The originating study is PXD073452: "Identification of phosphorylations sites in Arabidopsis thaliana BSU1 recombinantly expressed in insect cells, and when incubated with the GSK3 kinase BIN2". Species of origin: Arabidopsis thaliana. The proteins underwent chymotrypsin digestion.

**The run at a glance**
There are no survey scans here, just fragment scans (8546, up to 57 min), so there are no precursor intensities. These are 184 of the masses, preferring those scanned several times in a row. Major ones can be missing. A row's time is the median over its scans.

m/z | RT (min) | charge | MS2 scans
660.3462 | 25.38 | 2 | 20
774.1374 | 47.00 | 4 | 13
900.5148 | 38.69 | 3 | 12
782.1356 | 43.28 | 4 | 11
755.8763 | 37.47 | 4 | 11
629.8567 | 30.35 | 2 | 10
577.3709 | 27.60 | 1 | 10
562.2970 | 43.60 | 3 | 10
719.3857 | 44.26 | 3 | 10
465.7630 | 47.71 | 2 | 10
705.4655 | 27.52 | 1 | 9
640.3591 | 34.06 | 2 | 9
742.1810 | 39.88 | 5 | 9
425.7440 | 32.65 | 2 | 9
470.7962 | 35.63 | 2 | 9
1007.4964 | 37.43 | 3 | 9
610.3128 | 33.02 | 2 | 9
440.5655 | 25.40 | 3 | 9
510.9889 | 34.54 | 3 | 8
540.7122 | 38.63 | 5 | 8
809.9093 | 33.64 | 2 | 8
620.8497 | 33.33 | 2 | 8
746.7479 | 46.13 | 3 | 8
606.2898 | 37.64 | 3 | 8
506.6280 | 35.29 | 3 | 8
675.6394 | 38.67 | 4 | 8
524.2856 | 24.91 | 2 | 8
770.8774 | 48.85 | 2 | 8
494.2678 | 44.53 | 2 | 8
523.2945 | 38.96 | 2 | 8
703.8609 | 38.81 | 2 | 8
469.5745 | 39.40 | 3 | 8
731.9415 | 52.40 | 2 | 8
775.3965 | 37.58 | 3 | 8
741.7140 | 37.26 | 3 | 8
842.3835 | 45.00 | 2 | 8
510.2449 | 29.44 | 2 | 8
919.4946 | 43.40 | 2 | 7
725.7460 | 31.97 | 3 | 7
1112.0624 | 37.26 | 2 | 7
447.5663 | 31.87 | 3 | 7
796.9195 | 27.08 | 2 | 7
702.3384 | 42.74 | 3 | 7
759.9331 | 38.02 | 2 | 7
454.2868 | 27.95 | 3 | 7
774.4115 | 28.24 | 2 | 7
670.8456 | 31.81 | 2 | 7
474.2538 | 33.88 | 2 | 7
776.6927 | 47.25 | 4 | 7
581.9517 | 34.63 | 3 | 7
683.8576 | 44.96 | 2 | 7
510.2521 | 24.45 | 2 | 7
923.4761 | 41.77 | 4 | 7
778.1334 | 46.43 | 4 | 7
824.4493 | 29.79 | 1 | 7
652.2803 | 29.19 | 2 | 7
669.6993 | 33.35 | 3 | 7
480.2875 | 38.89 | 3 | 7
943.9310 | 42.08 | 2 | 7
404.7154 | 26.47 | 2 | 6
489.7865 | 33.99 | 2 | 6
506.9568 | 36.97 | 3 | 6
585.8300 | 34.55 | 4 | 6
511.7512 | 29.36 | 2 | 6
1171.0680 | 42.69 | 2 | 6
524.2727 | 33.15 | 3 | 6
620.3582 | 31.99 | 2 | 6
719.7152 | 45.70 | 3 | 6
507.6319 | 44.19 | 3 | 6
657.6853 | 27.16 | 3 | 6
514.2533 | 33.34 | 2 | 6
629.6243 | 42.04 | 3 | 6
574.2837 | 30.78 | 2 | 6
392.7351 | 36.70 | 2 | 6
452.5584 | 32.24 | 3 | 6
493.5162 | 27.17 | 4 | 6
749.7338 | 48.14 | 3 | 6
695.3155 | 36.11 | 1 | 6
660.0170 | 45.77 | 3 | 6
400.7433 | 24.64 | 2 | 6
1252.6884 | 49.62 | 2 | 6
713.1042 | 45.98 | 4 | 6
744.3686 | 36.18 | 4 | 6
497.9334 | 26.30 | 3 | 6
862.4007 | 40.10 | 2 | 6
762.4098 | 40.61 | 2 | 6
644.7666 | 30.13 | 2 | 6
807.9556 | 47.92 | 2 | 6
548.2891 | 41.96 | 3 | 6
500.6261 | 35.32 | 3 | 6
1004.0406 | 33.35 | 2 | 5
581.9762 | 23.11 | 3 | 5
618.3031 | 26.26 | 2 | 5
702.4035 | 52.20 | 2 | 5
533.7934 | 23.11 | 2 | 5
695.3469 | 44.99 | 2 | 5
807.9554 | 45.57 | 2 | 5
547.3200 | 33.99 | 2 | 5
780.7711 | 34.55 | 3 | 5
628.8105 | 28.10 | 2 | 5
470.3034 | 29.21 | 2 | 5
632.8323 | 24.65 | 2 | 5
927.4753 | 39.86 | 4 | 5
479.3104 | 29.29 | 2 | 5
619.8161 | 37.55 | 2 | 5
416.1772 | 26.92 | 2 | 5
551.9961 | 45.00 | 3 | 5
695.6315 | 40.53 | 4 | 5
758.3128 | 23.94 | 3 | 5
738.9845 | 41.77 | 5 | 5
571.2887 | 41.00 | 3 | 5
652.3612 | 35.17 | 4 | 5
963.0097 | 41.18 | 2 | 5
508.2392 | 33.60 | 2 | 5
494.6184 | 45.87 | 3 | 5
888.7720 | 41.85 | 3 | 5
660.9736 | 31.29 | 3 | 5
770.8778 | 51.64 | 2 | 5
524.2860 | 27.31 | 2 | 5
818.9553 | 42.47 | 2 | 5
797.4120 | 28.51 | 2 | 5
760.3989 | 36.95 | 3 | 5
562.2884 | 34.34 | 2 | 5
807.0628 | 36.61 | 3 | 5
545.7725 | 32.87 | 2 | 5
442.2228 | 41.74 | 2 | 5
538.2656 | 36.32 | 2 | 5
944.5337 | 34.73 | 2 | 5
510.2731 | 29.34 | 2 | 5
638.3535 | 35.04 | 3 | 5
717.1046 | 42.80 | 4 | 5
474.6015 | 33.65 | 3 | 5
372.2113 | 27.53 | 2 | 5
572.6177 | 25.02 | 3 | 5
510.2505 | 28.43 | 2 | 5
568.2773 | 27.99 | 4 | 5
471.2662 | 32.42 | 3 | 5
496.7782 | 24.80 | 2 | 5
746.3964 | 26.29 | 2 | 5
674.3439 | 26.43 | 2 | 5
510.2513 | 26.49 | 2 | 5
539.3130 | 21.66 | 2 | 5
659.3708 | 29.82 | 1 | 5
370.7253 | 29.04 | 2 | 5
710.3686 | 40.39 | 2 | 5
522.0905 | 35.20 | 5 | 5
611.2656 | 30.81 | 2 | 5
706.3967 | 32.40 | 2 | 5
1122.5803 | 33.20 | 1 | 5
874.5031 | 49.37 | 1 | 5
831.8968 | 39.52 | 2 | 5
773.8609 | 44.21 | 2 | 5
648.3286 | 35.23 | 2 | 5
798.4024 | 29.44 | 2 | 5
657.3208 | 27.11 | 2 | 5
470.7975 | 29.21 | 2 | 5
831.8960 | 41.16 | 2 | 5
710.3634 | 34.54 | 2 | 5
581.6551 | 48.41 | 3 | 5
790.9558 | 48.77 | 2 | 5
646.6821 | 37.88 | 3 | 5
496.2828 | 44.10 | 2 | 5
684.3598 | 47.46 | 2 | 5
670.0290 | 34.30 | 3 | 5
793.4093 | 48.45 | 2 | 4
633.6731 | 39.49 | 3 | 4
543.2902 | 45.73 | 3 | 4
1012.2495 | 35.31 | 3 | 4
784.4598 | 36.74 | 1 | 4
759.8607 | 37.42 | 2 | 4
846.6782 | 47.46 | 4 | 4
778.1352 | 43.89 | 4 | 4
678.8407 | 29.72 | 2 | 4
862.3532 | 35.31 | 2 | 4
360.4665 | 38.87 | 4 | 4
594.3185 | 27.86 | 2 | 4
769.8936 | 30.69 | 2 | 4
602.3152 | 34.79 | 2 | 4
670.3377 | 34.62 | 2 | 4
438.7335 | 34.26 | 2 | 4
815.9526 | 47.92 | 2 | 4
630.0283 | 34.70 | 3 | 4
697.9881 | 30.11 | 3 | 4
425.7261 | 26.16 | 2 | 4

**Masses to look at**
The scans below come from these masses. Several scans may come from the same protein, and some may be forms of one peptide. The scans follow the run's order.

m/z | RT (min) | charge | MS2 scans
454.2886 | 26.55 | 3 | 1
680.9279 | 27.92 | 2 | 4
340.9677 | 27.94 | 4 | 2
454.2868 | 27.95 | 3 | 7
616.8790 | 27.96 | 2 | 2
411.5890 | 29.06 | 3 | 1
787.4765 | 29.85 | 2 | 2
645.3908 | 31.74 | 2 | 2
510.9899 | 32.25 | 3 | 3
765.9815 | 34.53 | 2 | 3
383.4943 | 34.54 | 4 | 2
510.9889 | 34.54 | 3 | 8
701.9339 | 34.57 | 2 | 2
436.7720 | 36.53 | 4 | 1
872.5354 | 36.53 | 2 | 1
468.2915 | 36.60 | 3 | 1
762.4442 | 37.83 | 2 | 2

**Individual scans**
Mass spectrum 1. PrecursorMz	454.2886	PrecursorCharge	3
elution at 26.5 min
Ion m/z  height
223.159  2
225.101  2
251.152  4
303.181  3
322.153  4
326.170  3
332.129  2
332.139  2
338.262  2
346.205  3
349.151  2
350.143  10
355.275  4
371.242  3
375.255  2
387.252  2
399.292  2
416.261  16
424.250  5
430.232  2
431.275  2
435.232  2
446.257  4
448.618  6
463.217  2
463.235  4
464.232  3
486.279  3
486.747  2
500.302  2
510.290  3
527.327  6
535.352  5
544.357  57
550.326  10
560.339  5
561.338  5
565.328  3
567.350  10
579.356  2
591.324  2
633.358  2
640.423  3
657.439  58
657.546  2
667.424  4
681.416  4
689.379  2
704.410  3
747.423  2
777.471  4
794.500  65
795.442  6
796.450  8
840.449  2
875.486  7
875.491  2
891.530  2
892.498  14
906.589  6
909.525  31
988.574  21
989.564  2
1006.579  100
Hits:
#1 KLIPDHIKRQL (99%)
Marked peaks: 251.15 [int(HI)], 326.17 [int(IPD)], 416.26 [y3], 446.26 [y7-H2O++], 527.33 [y4-NH3], 544.36 [y4], 550.33 [b5-NH3], 560.34 [y9++], 567.35 [b5], 591.32 [int(PDHIK)], 657.44 [y5], 704.41 [b6], 747.42 [int(PDHIKR)], 777.47 [y6-NH3], 794.50 [y6], 892.50 [y7-NH3], 909.53 [y7], 988.57 [y8-H2O], 1006.58 [y8]

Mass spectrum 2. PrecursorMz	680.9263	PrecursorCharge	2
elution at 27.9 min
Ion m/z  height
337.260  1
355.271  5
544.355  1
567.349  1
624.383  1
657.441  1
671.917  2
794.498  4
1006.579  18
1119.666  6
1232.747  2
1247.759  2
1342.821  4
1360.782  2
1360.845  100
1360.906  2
The same neutral mass as scan 1, at another charge. The peaks in common include scan 1's b5, y4, y5, y6 and y8.
Hits:
#1 KLIPDHIKRQL (99%)
Marked peaks: 337.26 [b3-H2O], 355.27 [b3], 544.36 [y4], 567.35 [b5], 657.44 [y5], 671.92 [parent-H2O++], 794.50 [y6], 1006.58 [y8], 1119.67 [y9], 1232.75 [y10], 1360.85 [parent]

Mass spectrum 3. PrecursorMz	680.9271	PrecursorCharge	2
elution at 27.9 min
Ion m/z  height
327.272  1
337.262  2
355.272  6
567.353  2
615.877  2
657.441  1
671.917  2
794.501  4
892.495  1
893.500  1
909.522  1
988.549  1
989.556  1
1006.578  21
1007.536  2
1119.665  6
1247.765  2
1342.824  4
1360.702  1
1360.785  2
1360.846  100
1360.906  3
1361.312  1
Same precursor as scan 2 and at about the same time. Recurring here: that scan's b3, b5, y5, y6, y8 and y9.
Hits:
#1 KLIPDHIKRQL (99%)
Marked peaks: 327.27 [a3], 337.26 [b3-H2O], 355.27 [b3], 567.35 [b5], 657.44 [y5], 671.92 [parent-H2O++], 794.50 [y6], 892.50 [y7-NH3], 909.52 [y7], 989.56 [y8-NH3], 1006.58 [y8], 1119.67 [y9], 1360.85 [parent]

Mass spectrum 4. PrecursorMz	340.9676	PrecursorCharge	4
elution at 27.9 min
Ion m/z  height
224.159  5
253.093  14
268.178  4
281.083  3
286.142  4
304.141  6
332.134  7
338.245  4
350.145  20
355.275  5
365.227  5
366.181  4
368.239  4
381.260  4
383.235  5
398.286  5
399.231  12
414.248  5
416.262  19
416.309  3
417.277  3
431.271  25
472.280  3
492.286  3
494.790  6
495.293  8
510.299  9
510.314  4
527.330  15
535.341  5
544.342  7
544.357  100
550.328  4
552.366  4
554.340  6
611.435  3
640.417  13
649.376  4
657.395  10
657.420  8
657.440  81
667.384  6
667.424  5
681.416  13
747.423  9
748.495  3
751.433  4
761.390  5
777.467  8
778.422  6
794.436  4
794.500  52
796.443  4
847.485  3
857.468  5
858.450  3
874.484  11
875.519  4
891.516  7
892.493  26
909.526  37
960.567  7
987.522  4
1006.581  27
Same neutral mass as scan 3, at another charge and at about the same time. The peaks in common include that scan's y5, y6, y7 and y8.
Hits:
#1 KLIPDHIKRQL (99%)
Marked peaks: 253.09 [int(DH)], 338.25 [b3-NH3], 350.15 [int(PDH)], 398.29 [int(IKR)], 399.23 [y3-NH3], 416.26 [y3], 494.79 [y8-H2O++], 527.33 [y4-NH3], 544.36 [y4], 550.33 [b5-NH3], 640.42 [y5-NH3], 657.44 [y5], 747.42 [int(PDHIKR)], 777.47 [y6-NH3], 794.50 [y6], 891.52 [y7-H2O], 892.49 [y7-NH3], 909.53 [y7], 1006.58 [y8]

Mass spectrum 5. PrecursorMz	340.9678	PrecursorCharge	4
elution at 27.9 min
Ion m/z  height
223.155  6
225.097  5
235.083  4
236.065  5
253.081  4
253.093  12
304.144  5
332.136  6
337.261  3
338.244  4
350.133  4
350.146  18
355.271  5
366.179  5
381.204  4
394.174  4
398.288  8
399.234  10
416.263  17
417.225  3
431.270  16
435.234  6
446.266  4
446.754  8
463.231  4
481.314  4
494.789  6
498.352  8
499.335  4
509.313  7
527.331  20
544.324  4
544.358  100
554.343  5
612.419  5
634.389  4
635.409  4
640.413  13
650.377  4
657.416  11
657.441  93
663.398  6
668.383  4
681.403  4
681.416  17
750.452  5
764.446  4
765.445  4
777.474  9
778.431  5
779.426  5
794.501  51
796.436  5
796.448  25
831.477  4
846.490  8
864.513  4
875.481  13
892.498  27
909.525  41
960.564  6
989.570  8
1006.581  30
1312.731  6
The same precursor as scan 4 and at about the same time. Recurring here: scan 4's y3, y4, y5, y6, y7 and y8.
Hits:
#1 KLIPDHIKRQL (99%)
Marked peaks: 225.10 [int(DH-CO)], 253.09 [int(DH)], 337.26 [b3-H2O], 338.24 [b3-NH3], 350.15 [int(PDH)], 355.27 [b3], 366.18 [int(DHI)], 398.29 [int(IKR)], 399.23 [y3-NH3], 416.26 [y3], 446.27 [y7-H2O++], 446.75 [y7-NH3++], 463.23 [int(IPDH)], 494.79 [y8-H2O++], 527.33 [y4-NH3], 544.36 [y4], 640.41 [y5-NH3], 657.44 [y5], 777.47 [y6-NH3], 794.50 [y6], 892.50 [y7-NH3], 909.53 [y7], 1006.58 [y8]

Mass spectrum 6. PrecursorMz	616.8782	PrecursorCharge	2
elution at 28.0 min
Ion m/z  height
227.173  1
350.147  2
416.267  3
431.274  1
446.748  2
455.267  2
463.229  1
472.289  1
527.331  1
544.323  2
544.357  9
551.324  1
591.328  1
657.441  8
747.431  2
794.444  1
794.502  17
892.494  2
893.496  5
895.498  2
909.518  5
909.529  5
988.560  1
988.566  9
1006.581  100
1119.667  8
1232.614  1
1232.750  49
Relative to scan 2, the neutral mass is about 128.10 Da lighter. Shared peaks include that scan's y4, y5, y6, y8 and y9. Moved by the same mass: scan 2's b3 to 227.17 (b2 here).
Hits:
#1 LIPDHIKRQL (99%)
Marked peaks: 227.17 [b2], 350.15 [int(PDH)], 416.27 [y3], 455.27 [y7++], 463.23 [int(IPDH)], 527.33 [y4-NH3], 544.36 [y4], 591.33 [int(PDHIK)], 657.44 [y5], 747.43 [int(PDHIKR)], 794.50 [y6], 892.49 [y7-NH3], 909.53 [y7], 988.57 [y8-H2O], 1006.58 [y8], 1119.67 [y9], 1232.75 [parent]

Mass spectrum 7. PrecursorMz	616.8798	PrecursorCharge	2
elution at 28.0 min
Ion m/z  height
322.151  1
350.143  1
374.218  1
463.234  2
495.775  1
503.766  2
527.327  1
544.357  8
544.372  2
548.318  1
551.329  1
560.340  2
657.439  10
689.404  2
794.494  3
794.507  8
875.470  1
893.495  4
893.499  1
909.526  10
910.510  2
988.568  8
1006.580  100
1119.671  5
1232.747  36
The same precursor as scan 6 and at about the same time. The peaks in common include scan 6's y4, y5, y6, y7, y8 and y9.
Hits:
#1 LIPDHIKRQL (99%)
Marked peaks: 527.33 [y4-NH3], 544.36 [y4], 551.33 [b9++], 560.34 [y9++], 657.44 [y5], 689.40 [b6], 794.49 [y6], 909.53 [y7], 988.57 [y8-H2O], 1006.58 [y8], 1119.67 [y9], 1232.75 [parent]

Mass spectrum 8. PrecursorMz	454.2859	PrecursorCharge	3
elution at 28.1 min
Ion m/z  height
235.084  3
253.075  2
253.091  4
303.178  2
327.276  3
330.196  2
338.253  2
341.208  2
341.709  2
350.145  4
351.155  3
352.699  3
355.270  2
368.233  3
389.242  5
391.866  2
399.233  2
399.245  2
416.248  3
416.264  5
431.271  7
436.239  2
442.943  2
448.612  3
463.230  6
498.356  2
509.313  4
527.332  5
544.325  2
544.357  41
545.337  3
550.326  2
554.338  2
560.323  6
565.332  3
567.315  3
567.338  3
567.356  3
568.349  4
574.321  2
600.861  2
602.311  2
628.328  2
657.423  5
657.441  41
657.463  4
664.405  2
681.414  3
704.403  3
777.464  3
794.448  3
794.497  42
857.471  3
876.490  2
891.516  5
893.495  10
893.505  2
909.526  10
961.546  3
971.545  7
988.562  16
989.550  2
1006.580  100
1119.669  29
Same neutral mass as scan 2, at another charge and at about the same time. Recurring here: that scan's b3, b5, y4, y5, y6, y8 and y9.
Hits:
#1 KLIPDHIKRQL (99%)
Marked peaks: 253.09 [int(DH)], 327.28 [a3], 350.15 [int(PDH)], 355.27 [b3], 389.24 [y6-NH3++], 399.23 [y3-NH3], 416.26 [y3], 448.61 [parent-NH3+++], 463.23 [int(IPDH)], 527.33 [y4-NH3], 544.36 [y4], 550.33 [b5-NH3], 567.36 [b5], 657.44 [y5], 704.40 [b6], 777.46 [y6-NH3], 794.50 [y6], 891.52 [y7-H2O], 909.53 [y7], 988.56 [y8-H2O], 989.55 [y8-NH3], 1006.58 [y8], 1119.67 [y9]

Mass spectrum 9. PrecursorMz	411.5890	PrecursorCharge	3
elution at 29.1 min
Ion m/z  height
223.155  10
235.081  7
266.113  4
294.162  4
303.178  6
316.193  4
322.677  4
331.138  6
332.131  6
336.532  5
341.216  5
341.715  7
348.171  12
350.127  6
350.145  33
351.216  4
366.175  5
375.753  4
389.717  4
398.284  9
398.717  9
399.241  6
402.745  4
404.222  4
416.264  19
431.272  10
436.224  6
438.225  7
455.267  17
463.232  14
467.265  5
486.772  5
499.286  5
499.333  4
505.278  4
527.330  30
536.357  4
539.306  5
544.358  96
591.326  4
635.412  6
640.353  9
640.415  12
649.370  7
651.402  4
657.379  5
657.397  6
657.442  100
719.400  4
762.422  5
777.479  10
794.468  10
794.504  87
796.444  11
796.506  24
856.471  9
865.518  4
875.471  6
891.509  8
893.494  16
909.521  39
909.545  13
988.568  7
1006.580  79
The same neutral mass as scan 7, in a different charge state. Shared peaks include that scan's y4, y5, y6, y7 and y8.
Hits:
#1 LIPDHIKRQL (99%)
Marked peaks: 350.15 [int(PDH)], 366.18 [int(DHI)], 399.24 [y3-NH3], 416.26 [y3], 455.27 [y7++], 463.23 [int(IPDH)], 527.33 [y4-NH3], 544.36 [y4], 591.33 [int(PDHIK)], 640.42 [y5-NH3], 657.44 [y5], 777.48 [y6-NH3], 794.50 [y6], 891.51 [y7-H2O], 909.52 [y7], 988.57 [y8-H2O], 1006.58 [y8]

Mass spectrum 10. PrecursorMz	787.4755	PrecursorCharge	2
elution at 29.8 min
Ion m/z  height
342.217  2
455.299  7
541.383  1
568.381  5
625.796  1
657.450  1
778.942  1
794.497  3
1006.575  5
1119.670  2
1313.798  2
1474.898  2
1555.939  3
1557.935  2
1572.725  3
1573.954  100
Compared with scan 1, this peptide measures about 213.09 Da heavier. The peaks in common include scan 1's y5, y6 and y8.
Hits:
#1 VNKLIPDHIKRQL (90%)
Marked peaks: 342.22 [b3], 455.30 [b4], 568.38 [b5], 657.45 [y5], 794.50 [y6], 1006.58 [y8], 1119.67 [y9], 1474.90 [y12], 1573.95 [parent]

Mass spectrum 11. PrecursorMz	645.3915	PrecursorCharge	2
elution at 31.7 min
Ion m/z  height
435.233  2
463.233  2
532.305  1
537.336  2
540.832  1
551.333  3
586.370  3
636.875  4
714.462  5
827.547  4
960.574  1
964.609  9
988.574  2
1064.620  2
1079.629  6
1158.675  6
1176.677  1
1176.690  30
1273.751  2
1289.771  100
Hits:
#1 IPDHIKRQLGL (99%)
Marked peaks: 463.23 [b4], 551.33 [b9++], 586.37 [y5], 636.88 [parent-NH3++], 714.46 [y6], 827.55 [y7], 960.57 [a8], 964.61 [y8], 988.57 [b8], 1079.63 [y9], 1158.68 [b10], 1176.69 [y10], 1289.77 [parent]

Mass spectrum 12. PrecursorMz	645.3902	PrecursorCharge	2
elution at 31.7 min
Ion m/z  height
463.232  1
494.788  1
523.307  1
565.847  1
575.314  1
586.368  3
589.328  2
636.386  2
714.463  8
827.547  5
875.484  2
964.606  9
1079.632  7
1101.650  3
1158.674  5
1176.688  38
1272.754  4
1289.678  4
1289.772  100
The same precursor as scan 11 and at about the same time. Recurring here: that scan's b4, b10, y5, y6, y7, y8, y9 and y10.
Hits:
#1 IPDHIKRQLGL (99%)
Marked peaks: 463.23 [b4], 494.79 [b8++], 586.37 [y5], 636.39 [parent-H2O++], 714.46 [y6], 827.55 [y7], 964.61 [y8], 1079.63 [y9], 1101.65 [b9], 1158.67 [b10], 1176.69 [y10], 1289.77 [parent]

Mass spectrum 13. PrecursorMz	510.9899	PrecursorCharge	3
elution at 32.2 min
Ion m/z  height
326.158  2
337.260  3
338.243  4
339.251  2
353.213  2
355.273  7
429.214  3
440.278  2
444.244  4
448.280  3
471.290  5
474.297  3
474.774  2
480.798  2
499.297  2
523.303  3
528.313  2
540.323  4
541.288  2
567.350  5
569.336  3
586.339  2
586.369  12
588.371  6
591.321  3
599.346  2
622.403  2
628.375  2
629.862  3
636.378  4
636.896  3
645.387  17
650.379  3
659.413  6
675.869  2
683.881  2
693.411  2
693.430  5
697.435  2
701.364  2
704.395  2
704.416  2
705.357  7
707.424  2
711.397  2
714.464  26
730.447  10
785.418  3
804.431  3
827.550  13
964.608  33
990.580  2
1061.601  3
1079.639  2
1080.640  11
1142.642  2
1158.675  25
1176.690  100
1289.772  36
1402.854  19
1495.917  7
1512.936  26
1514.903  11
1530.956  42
Relative to scan 1, the neutral mass is about 170.10 Da heavier. Shared peaks include that scan's b5 and b6. Moved by the same mass: scan 1's y3 to 586.37 (y5 here), y4 to 714.46 (y6 here), y5 to 827.55 (y7 here), y6 to 964.61 (y8 here), y7 to 1079.64 (y9 here).
Hits:
#1 KLIPDHIKRQLGL (99%)
Marked peaks: 337.26 [b3-H2O], 338.24 [b3-NH3], 355.27 [b3], 474.30 [y8-NH3++], 540.32 [y9++], 567.35 [b5], 569.34 [y5-NH3], 586.37 [y5], 636.38 [y11-H2O++], 645.39 [y11++], 693.41 [y12-NH3++], 697.44 [y6-NH3], 704.42 [b6], 714.46 [y6], 827.55 [y7], 964.61 [y8], 1079.64 [y9], 1158.68 [y10-H2O], 1176.69 [y10], 1289.77 [y11], 1402.85 [y12], 1530.96 [parent]

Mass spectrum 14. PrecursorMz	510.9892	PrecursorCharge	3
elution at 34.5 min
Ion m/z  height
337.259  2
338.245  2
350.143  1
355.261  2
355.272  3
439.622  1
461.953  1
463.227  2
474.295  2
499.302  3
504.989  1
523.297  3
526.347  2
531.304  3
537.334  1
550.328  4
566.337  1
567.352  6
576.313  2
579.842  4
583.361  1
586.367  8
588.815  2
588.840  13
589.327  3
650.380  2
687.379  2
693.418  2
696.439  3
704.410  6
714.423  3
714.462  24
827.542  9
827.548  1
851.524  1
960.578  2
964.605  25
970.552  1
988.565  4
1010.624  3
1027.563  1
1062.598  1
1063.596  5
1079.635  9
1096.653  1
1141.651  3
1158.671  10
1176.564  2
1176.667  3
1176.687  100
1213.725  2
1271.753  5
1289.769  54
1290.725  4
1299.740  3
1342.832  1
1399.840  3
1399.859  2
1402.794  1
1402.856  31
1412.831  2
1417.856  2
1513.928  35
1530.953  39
The same precursor as scan 13, but 2 min later. Recurring here: scan 13's y5, y6, y7, y8, y9, y10, y11 and y12.
Hits:
#1 KLIPDHIKRQLGL (99%)
Marked peaks: 337.26 [b3-H2O], 338.25 [b3-NH3], 355.27 [b3], 463.23 [int(IPDH)], 474.30 [y8-NH3++], 504.99 [parent-H2O+++], 526.35 [int(IKRQ)], 550.33 [b5-NH3], 567.35 [b5], 579.84 [y10-H2O++], 586.37 [y5], 588.84 [y10++], 687.38 [b6-NH3], 693.42 [y12-NH3++], 704.41 [b6], 714.46 [y6], 827.55 [y7], 964.61 [y8], 1062.60 [y9-NH3], 1079.64 [y9], 1158.67 [y10-H2O], 1176.69 [y10], 1271.75 [y11-H2O], 1289.77 [y11], 1342.83 [b11], 1399.86 [b12], 1402.86 [y12], 1530.95 [parent]

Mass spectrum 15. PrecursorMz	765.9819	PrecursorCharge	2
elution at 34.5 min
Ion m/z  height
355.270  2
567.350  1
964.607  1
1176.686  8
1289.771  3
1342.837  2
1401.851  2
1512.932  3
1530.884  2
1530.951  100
Same neutral mass as scan 13, at another charge, but 2 min later. The peaks in common include scan 13's b3, b5, y8, y10 and y11.
Hits:
#1 KLIPDHIKRQLGL (90%)
Marked peaks: 355.27 [b3], 567.35 [b5], 964.61 [y8], 1176.69 [y10], 1289.77 [y11], 1342.84 [b11], 1530.95 [parent]

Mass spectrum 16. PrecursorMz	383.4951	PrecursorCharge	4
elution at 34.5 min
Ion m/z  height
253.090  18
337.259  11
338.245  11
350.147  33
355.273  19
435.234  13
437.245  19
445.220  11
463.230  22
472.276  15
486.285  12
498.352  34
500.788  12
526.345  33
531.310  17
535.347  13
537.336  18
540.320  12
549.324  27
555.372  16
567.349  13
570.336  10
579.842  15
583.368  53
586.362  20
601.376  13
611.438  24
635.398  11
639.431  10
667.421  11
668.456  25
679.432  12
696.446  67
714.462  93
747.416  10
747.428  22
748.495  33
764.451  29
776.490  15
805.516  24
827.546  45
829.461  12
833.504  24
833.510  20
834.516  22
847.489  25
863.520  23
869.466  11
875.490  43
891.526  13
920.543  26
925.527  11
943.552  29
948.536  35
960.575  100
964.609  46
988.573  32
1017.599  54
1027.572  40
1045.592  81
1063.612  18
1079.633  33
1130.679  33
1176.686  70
Same neutral mass as scan 15, at another charge and at about the same time. Shared peaks include that scan's b3, b5, y8 and y10.
Hits:
#1 KLIPDHIKRQLGL (99%)
Marked peaks: 337.26 [b3-H2O], 338.25 [b3-NH3], 350.15 [int(PDH)], 355.27 [b3], 463.23 [int(IPDH)], 526.35 [int(IKRQ)], 531.31 [y9-H2O++], 535.35 [int(HIKR)], 540.32 [y9++], 567.35 [b5], 579.84 [y10-H2O++], 586.36 [y5], 714.46 [y6], 747.43 [int(PDHIKR)], 827.55 [y7], 964.61 [y8], 1079.63 [y9], 1176.69 [y10]

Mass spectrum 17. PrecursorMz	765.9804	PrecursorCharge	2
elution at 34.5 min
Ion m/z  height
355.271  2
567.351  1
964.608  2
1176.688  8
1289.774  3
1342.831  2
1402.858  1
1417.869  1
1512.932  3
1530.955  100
Same neutral mass as scan 14, at another charge and at about the same time. Shared peaks include scan 14's b3, b5, b11, y8, y10, y11 and y12.
Hits:
#1 KLIPDHIKRQLGL (90%)
Marked peaks: 355.27 [b3], 567.35 [b5], 964.61 [y8], 1176.69 [y10], 1289.77 [y11], 1342.83 [b11], 1402.86 [y12], 1530.96 [parent]

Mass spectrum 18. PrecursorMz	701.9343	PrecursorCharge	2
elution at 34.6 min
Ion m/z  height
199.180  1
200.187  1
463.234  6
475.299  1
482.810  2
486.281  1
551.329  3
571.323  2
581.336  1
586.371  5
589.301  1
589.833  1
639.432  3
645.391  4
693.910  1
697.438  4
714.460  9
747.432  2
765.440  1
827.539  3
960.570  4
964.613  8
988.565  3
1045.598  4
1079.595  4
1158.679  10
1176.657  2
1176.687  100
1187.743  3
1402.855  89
Compared with scan 11, the neutral mass is about 113.09 Da heavier. The peaks in common include that scan's y5, y6, y7, y8 and y10.
Hits:
#1 LIPDHIKRQLGL (99%)
Marked peaks: 199.18 [a2], 463.23 [int(IPDH)], 482.81 [y8++], 551.33 [b9++], 586.37 [y5], 645.39 [y11++], 697.44 [y6-NH3], 714.46 [y6], 747.43 [int(PDHIKR)], 827.54 [y7], 964.61 [y8], 1158.68 [y10-H2O], 1176.69 [y10], 1402.86 [parent]

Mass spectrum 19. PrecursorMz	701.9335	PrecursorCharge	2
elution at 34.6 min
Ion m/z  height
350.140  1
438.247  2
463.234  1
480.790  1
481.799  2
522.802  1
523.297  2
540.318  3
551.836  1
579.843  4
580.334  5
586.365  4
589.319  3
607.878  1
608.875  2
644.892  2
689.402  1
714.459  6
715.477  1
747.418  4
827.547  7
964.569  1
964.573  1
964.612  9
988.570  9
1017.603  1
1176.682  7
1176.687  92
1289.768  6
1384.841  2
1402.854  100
The same precursor as scan 18 and at about the same time. Shared peaks include that scan's y5, y6, y7, y8 and y10.
Hits:
#1 LIPDHIKRQLGL (99%)
Marked peaks: 463.23 [int(IPDH)], 540.32 [y9++], 579.84 [y10-H2O++], 580.33 [y10-NH3++], 586.37 [y5], 607.88 [b10++], 689.40 [b6], 714.46 [y6], 827.55 [y7], 964.61 [y8], 1176.69 [y10], 1289.77 [y11], 1402.85 [parent]

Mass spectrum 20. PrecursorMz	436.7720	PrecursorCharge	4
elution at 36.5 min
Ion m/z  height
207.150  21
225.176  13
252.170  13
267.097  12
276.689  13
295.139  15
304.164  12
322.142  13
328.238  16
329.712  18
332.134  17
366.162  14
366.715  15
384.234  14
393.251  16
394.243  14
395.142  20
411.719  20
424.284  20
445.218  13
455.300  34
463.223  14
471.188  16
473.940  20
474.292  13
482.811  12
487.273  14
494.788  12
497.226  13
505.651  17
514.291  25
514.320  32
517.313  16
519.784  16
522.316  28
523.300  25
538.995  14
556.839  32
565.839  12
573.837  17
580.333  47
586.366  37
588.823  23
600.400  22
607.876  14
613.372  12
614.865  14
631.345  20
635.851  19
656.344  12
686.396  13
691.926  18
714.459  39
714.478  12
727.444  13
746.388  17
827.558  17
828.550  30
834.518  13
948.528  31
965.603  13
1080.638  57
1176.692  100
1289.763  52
Against scan 10, this peptide measures about 170.12 Da heavier. Shared peaks include that scan's b4. Shifted by that mass: scan 10's y5 to 827.56 (y7 here), y8 to 1176.69 (y10 here).
Hits:
#1 VNKLIPDHIKRQLGL (90%)
Marked peaks: 455.30 [b4], 474.29 [y8-NH3++], 482.81 [y8++], 580.33 [y10-NH3++], 586.37 [y5], 714.46 [y6], 827.56 [y7], 1176.69 [y10], 1289.76 [y11]

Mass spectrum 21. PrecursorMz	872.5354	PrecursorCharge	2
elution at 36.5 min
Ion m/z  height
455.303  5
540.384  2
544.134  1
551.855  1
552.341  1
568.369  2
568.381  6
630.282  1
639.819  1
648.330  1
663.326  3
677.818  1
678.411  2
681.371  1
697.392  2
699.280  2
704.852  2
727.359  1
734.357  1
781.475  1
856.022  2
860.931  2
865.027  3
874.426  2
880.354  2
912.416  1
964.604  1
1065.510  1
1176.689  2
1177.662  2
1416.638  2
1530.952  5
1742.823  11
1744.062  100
Against scan 10, the neutral mass is about 170.12 Da heavier. Recurring here: scan 10's b4 and b5. Shifted by that mass: scan 10's y6 to 964.60 (y8 here), y8 to 1176.69 (y10 here).
Hits:
#1 VNKLIPDHIKRQLGL (90%)
Marked peaks: 455.30 [b4], 540.38 [a5], 568.38 [b5], 964.60 [y8], 1176.69 [y10], 1530.95 [y13], 1744.06 [parent]

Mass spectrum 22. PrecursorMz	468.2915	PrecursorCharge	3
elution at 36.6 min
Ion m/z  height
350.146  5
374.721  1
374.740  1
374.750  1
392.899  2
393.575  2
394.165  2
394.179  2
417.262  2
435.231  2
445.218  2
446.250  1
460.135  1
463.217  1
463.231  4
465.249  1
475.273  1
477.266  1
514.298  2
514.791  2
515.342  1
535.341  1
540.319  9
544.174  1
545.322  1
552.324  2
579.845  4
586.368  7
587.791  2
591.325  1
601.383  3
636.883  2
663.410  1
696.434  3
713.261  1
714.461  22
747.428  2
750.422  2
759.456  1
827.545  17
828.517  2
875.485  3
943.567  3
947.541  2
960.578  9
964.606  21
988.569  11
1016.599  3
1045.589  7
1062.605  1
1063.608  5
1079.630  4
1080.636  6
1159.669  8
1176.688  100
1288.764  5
The same neutral mass as scan 19, at another charge, but 2 min later. Shared peaks include scan 19's y5, y6, y7, y8, y9++ and y10.
Hits:
#1 LIPDHIKRQLGL (99%)
Marked peaks: 350.15 [int(PDH)], 392.90 [y10+++], 463.23 [int(IPDH)], 540.32 [y9++], 579.85 [y10-H2O++], 586.37 [y5], 591.33 [int(PDHIK)], 714.46 [y6], 747.43 [int(PDHIKR)], 827.55 [y7], 964.61 [y8], 1062.61 [y9-NH3], 1079.63 [y9], 1176.69 [y10]

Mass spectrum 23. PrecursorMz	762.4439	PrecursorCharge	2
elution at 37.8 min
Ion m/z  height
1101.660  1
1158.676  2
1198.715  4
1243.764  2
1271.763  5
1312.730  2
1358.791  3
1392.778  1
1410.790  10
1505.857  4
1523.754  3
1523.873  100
Compared with scan 11, the neutral mass is about 234.10 Da heavier. Recurring here: that scan's b10. Moved by the same mass: that scan's y8 to 1198.72 (y10 here), y10 to 1410.79 (y12 here).
Hits:
#1 IPDHIKRQLGLSF (99%)
Marked peaks: 1101.66 [b9], 1158.68 [b10], 1198.72 [y10], 1243.76 [a11], 1271.76 [b11], 1358.79 [b12], 1392.78 [y12-H2O], 1410.79 [y12], 1523.87 [parent]

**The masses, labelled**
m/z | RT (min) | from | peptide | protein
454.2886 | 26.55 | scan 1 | KLIPDHIKRQL | ASK7
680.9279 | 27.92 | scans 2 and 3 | KLIPDHIKRQL | ASK7
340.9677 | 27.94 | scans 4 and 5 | KLIPDHIKRQL | ASK7
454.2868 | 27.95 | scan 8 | KLIPDHIKRQL | ASK7
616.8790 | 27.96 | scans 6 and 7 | LIPDHIKRQL | ASK7
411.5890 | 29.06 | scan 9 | LIPDHIKRQL | ASK7
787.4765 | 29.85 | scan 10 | VNKLIPDHIKRQL | ASK7
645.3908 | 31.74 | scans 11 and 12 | IPDHIKRQLGL | ASK7
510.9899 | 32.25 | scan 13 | KLIPDHIKRQLGL | ASK7
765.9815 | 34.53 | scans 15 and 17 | KLIPDHIKRQLGL | ASK7
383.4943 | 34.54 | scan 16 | KLIPDHIKRQLGL | ASK7
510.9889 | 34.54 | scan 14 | KLIPDHIKRQLGL | ASK7
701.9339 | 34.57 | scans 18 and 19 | LIPDHIKRQLGL | ASK7
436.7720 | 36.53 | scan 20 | VNKLIPDHIKRQLGL | ASK7
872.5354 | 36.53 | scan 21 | VNKLIPDHIKRQLGL | ASK7
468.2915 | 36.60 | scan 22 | LIPDHIKRQLGL | ASK7
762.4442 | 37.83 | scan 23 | IPDHIKRQLGLSF | ASK7

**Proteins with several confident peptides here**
- Scans 1, 2, 3, 4, 5, 6, 7, 8, 9, 10, 11, 12, 13, 14, 15, 16, 17, 18, 19, 20, 21, 22 and 23: 8 peptides of Shaggy-related protein kinase eta (ASK7, Q39011). These scans cover residues 358-374 of its 380 residues.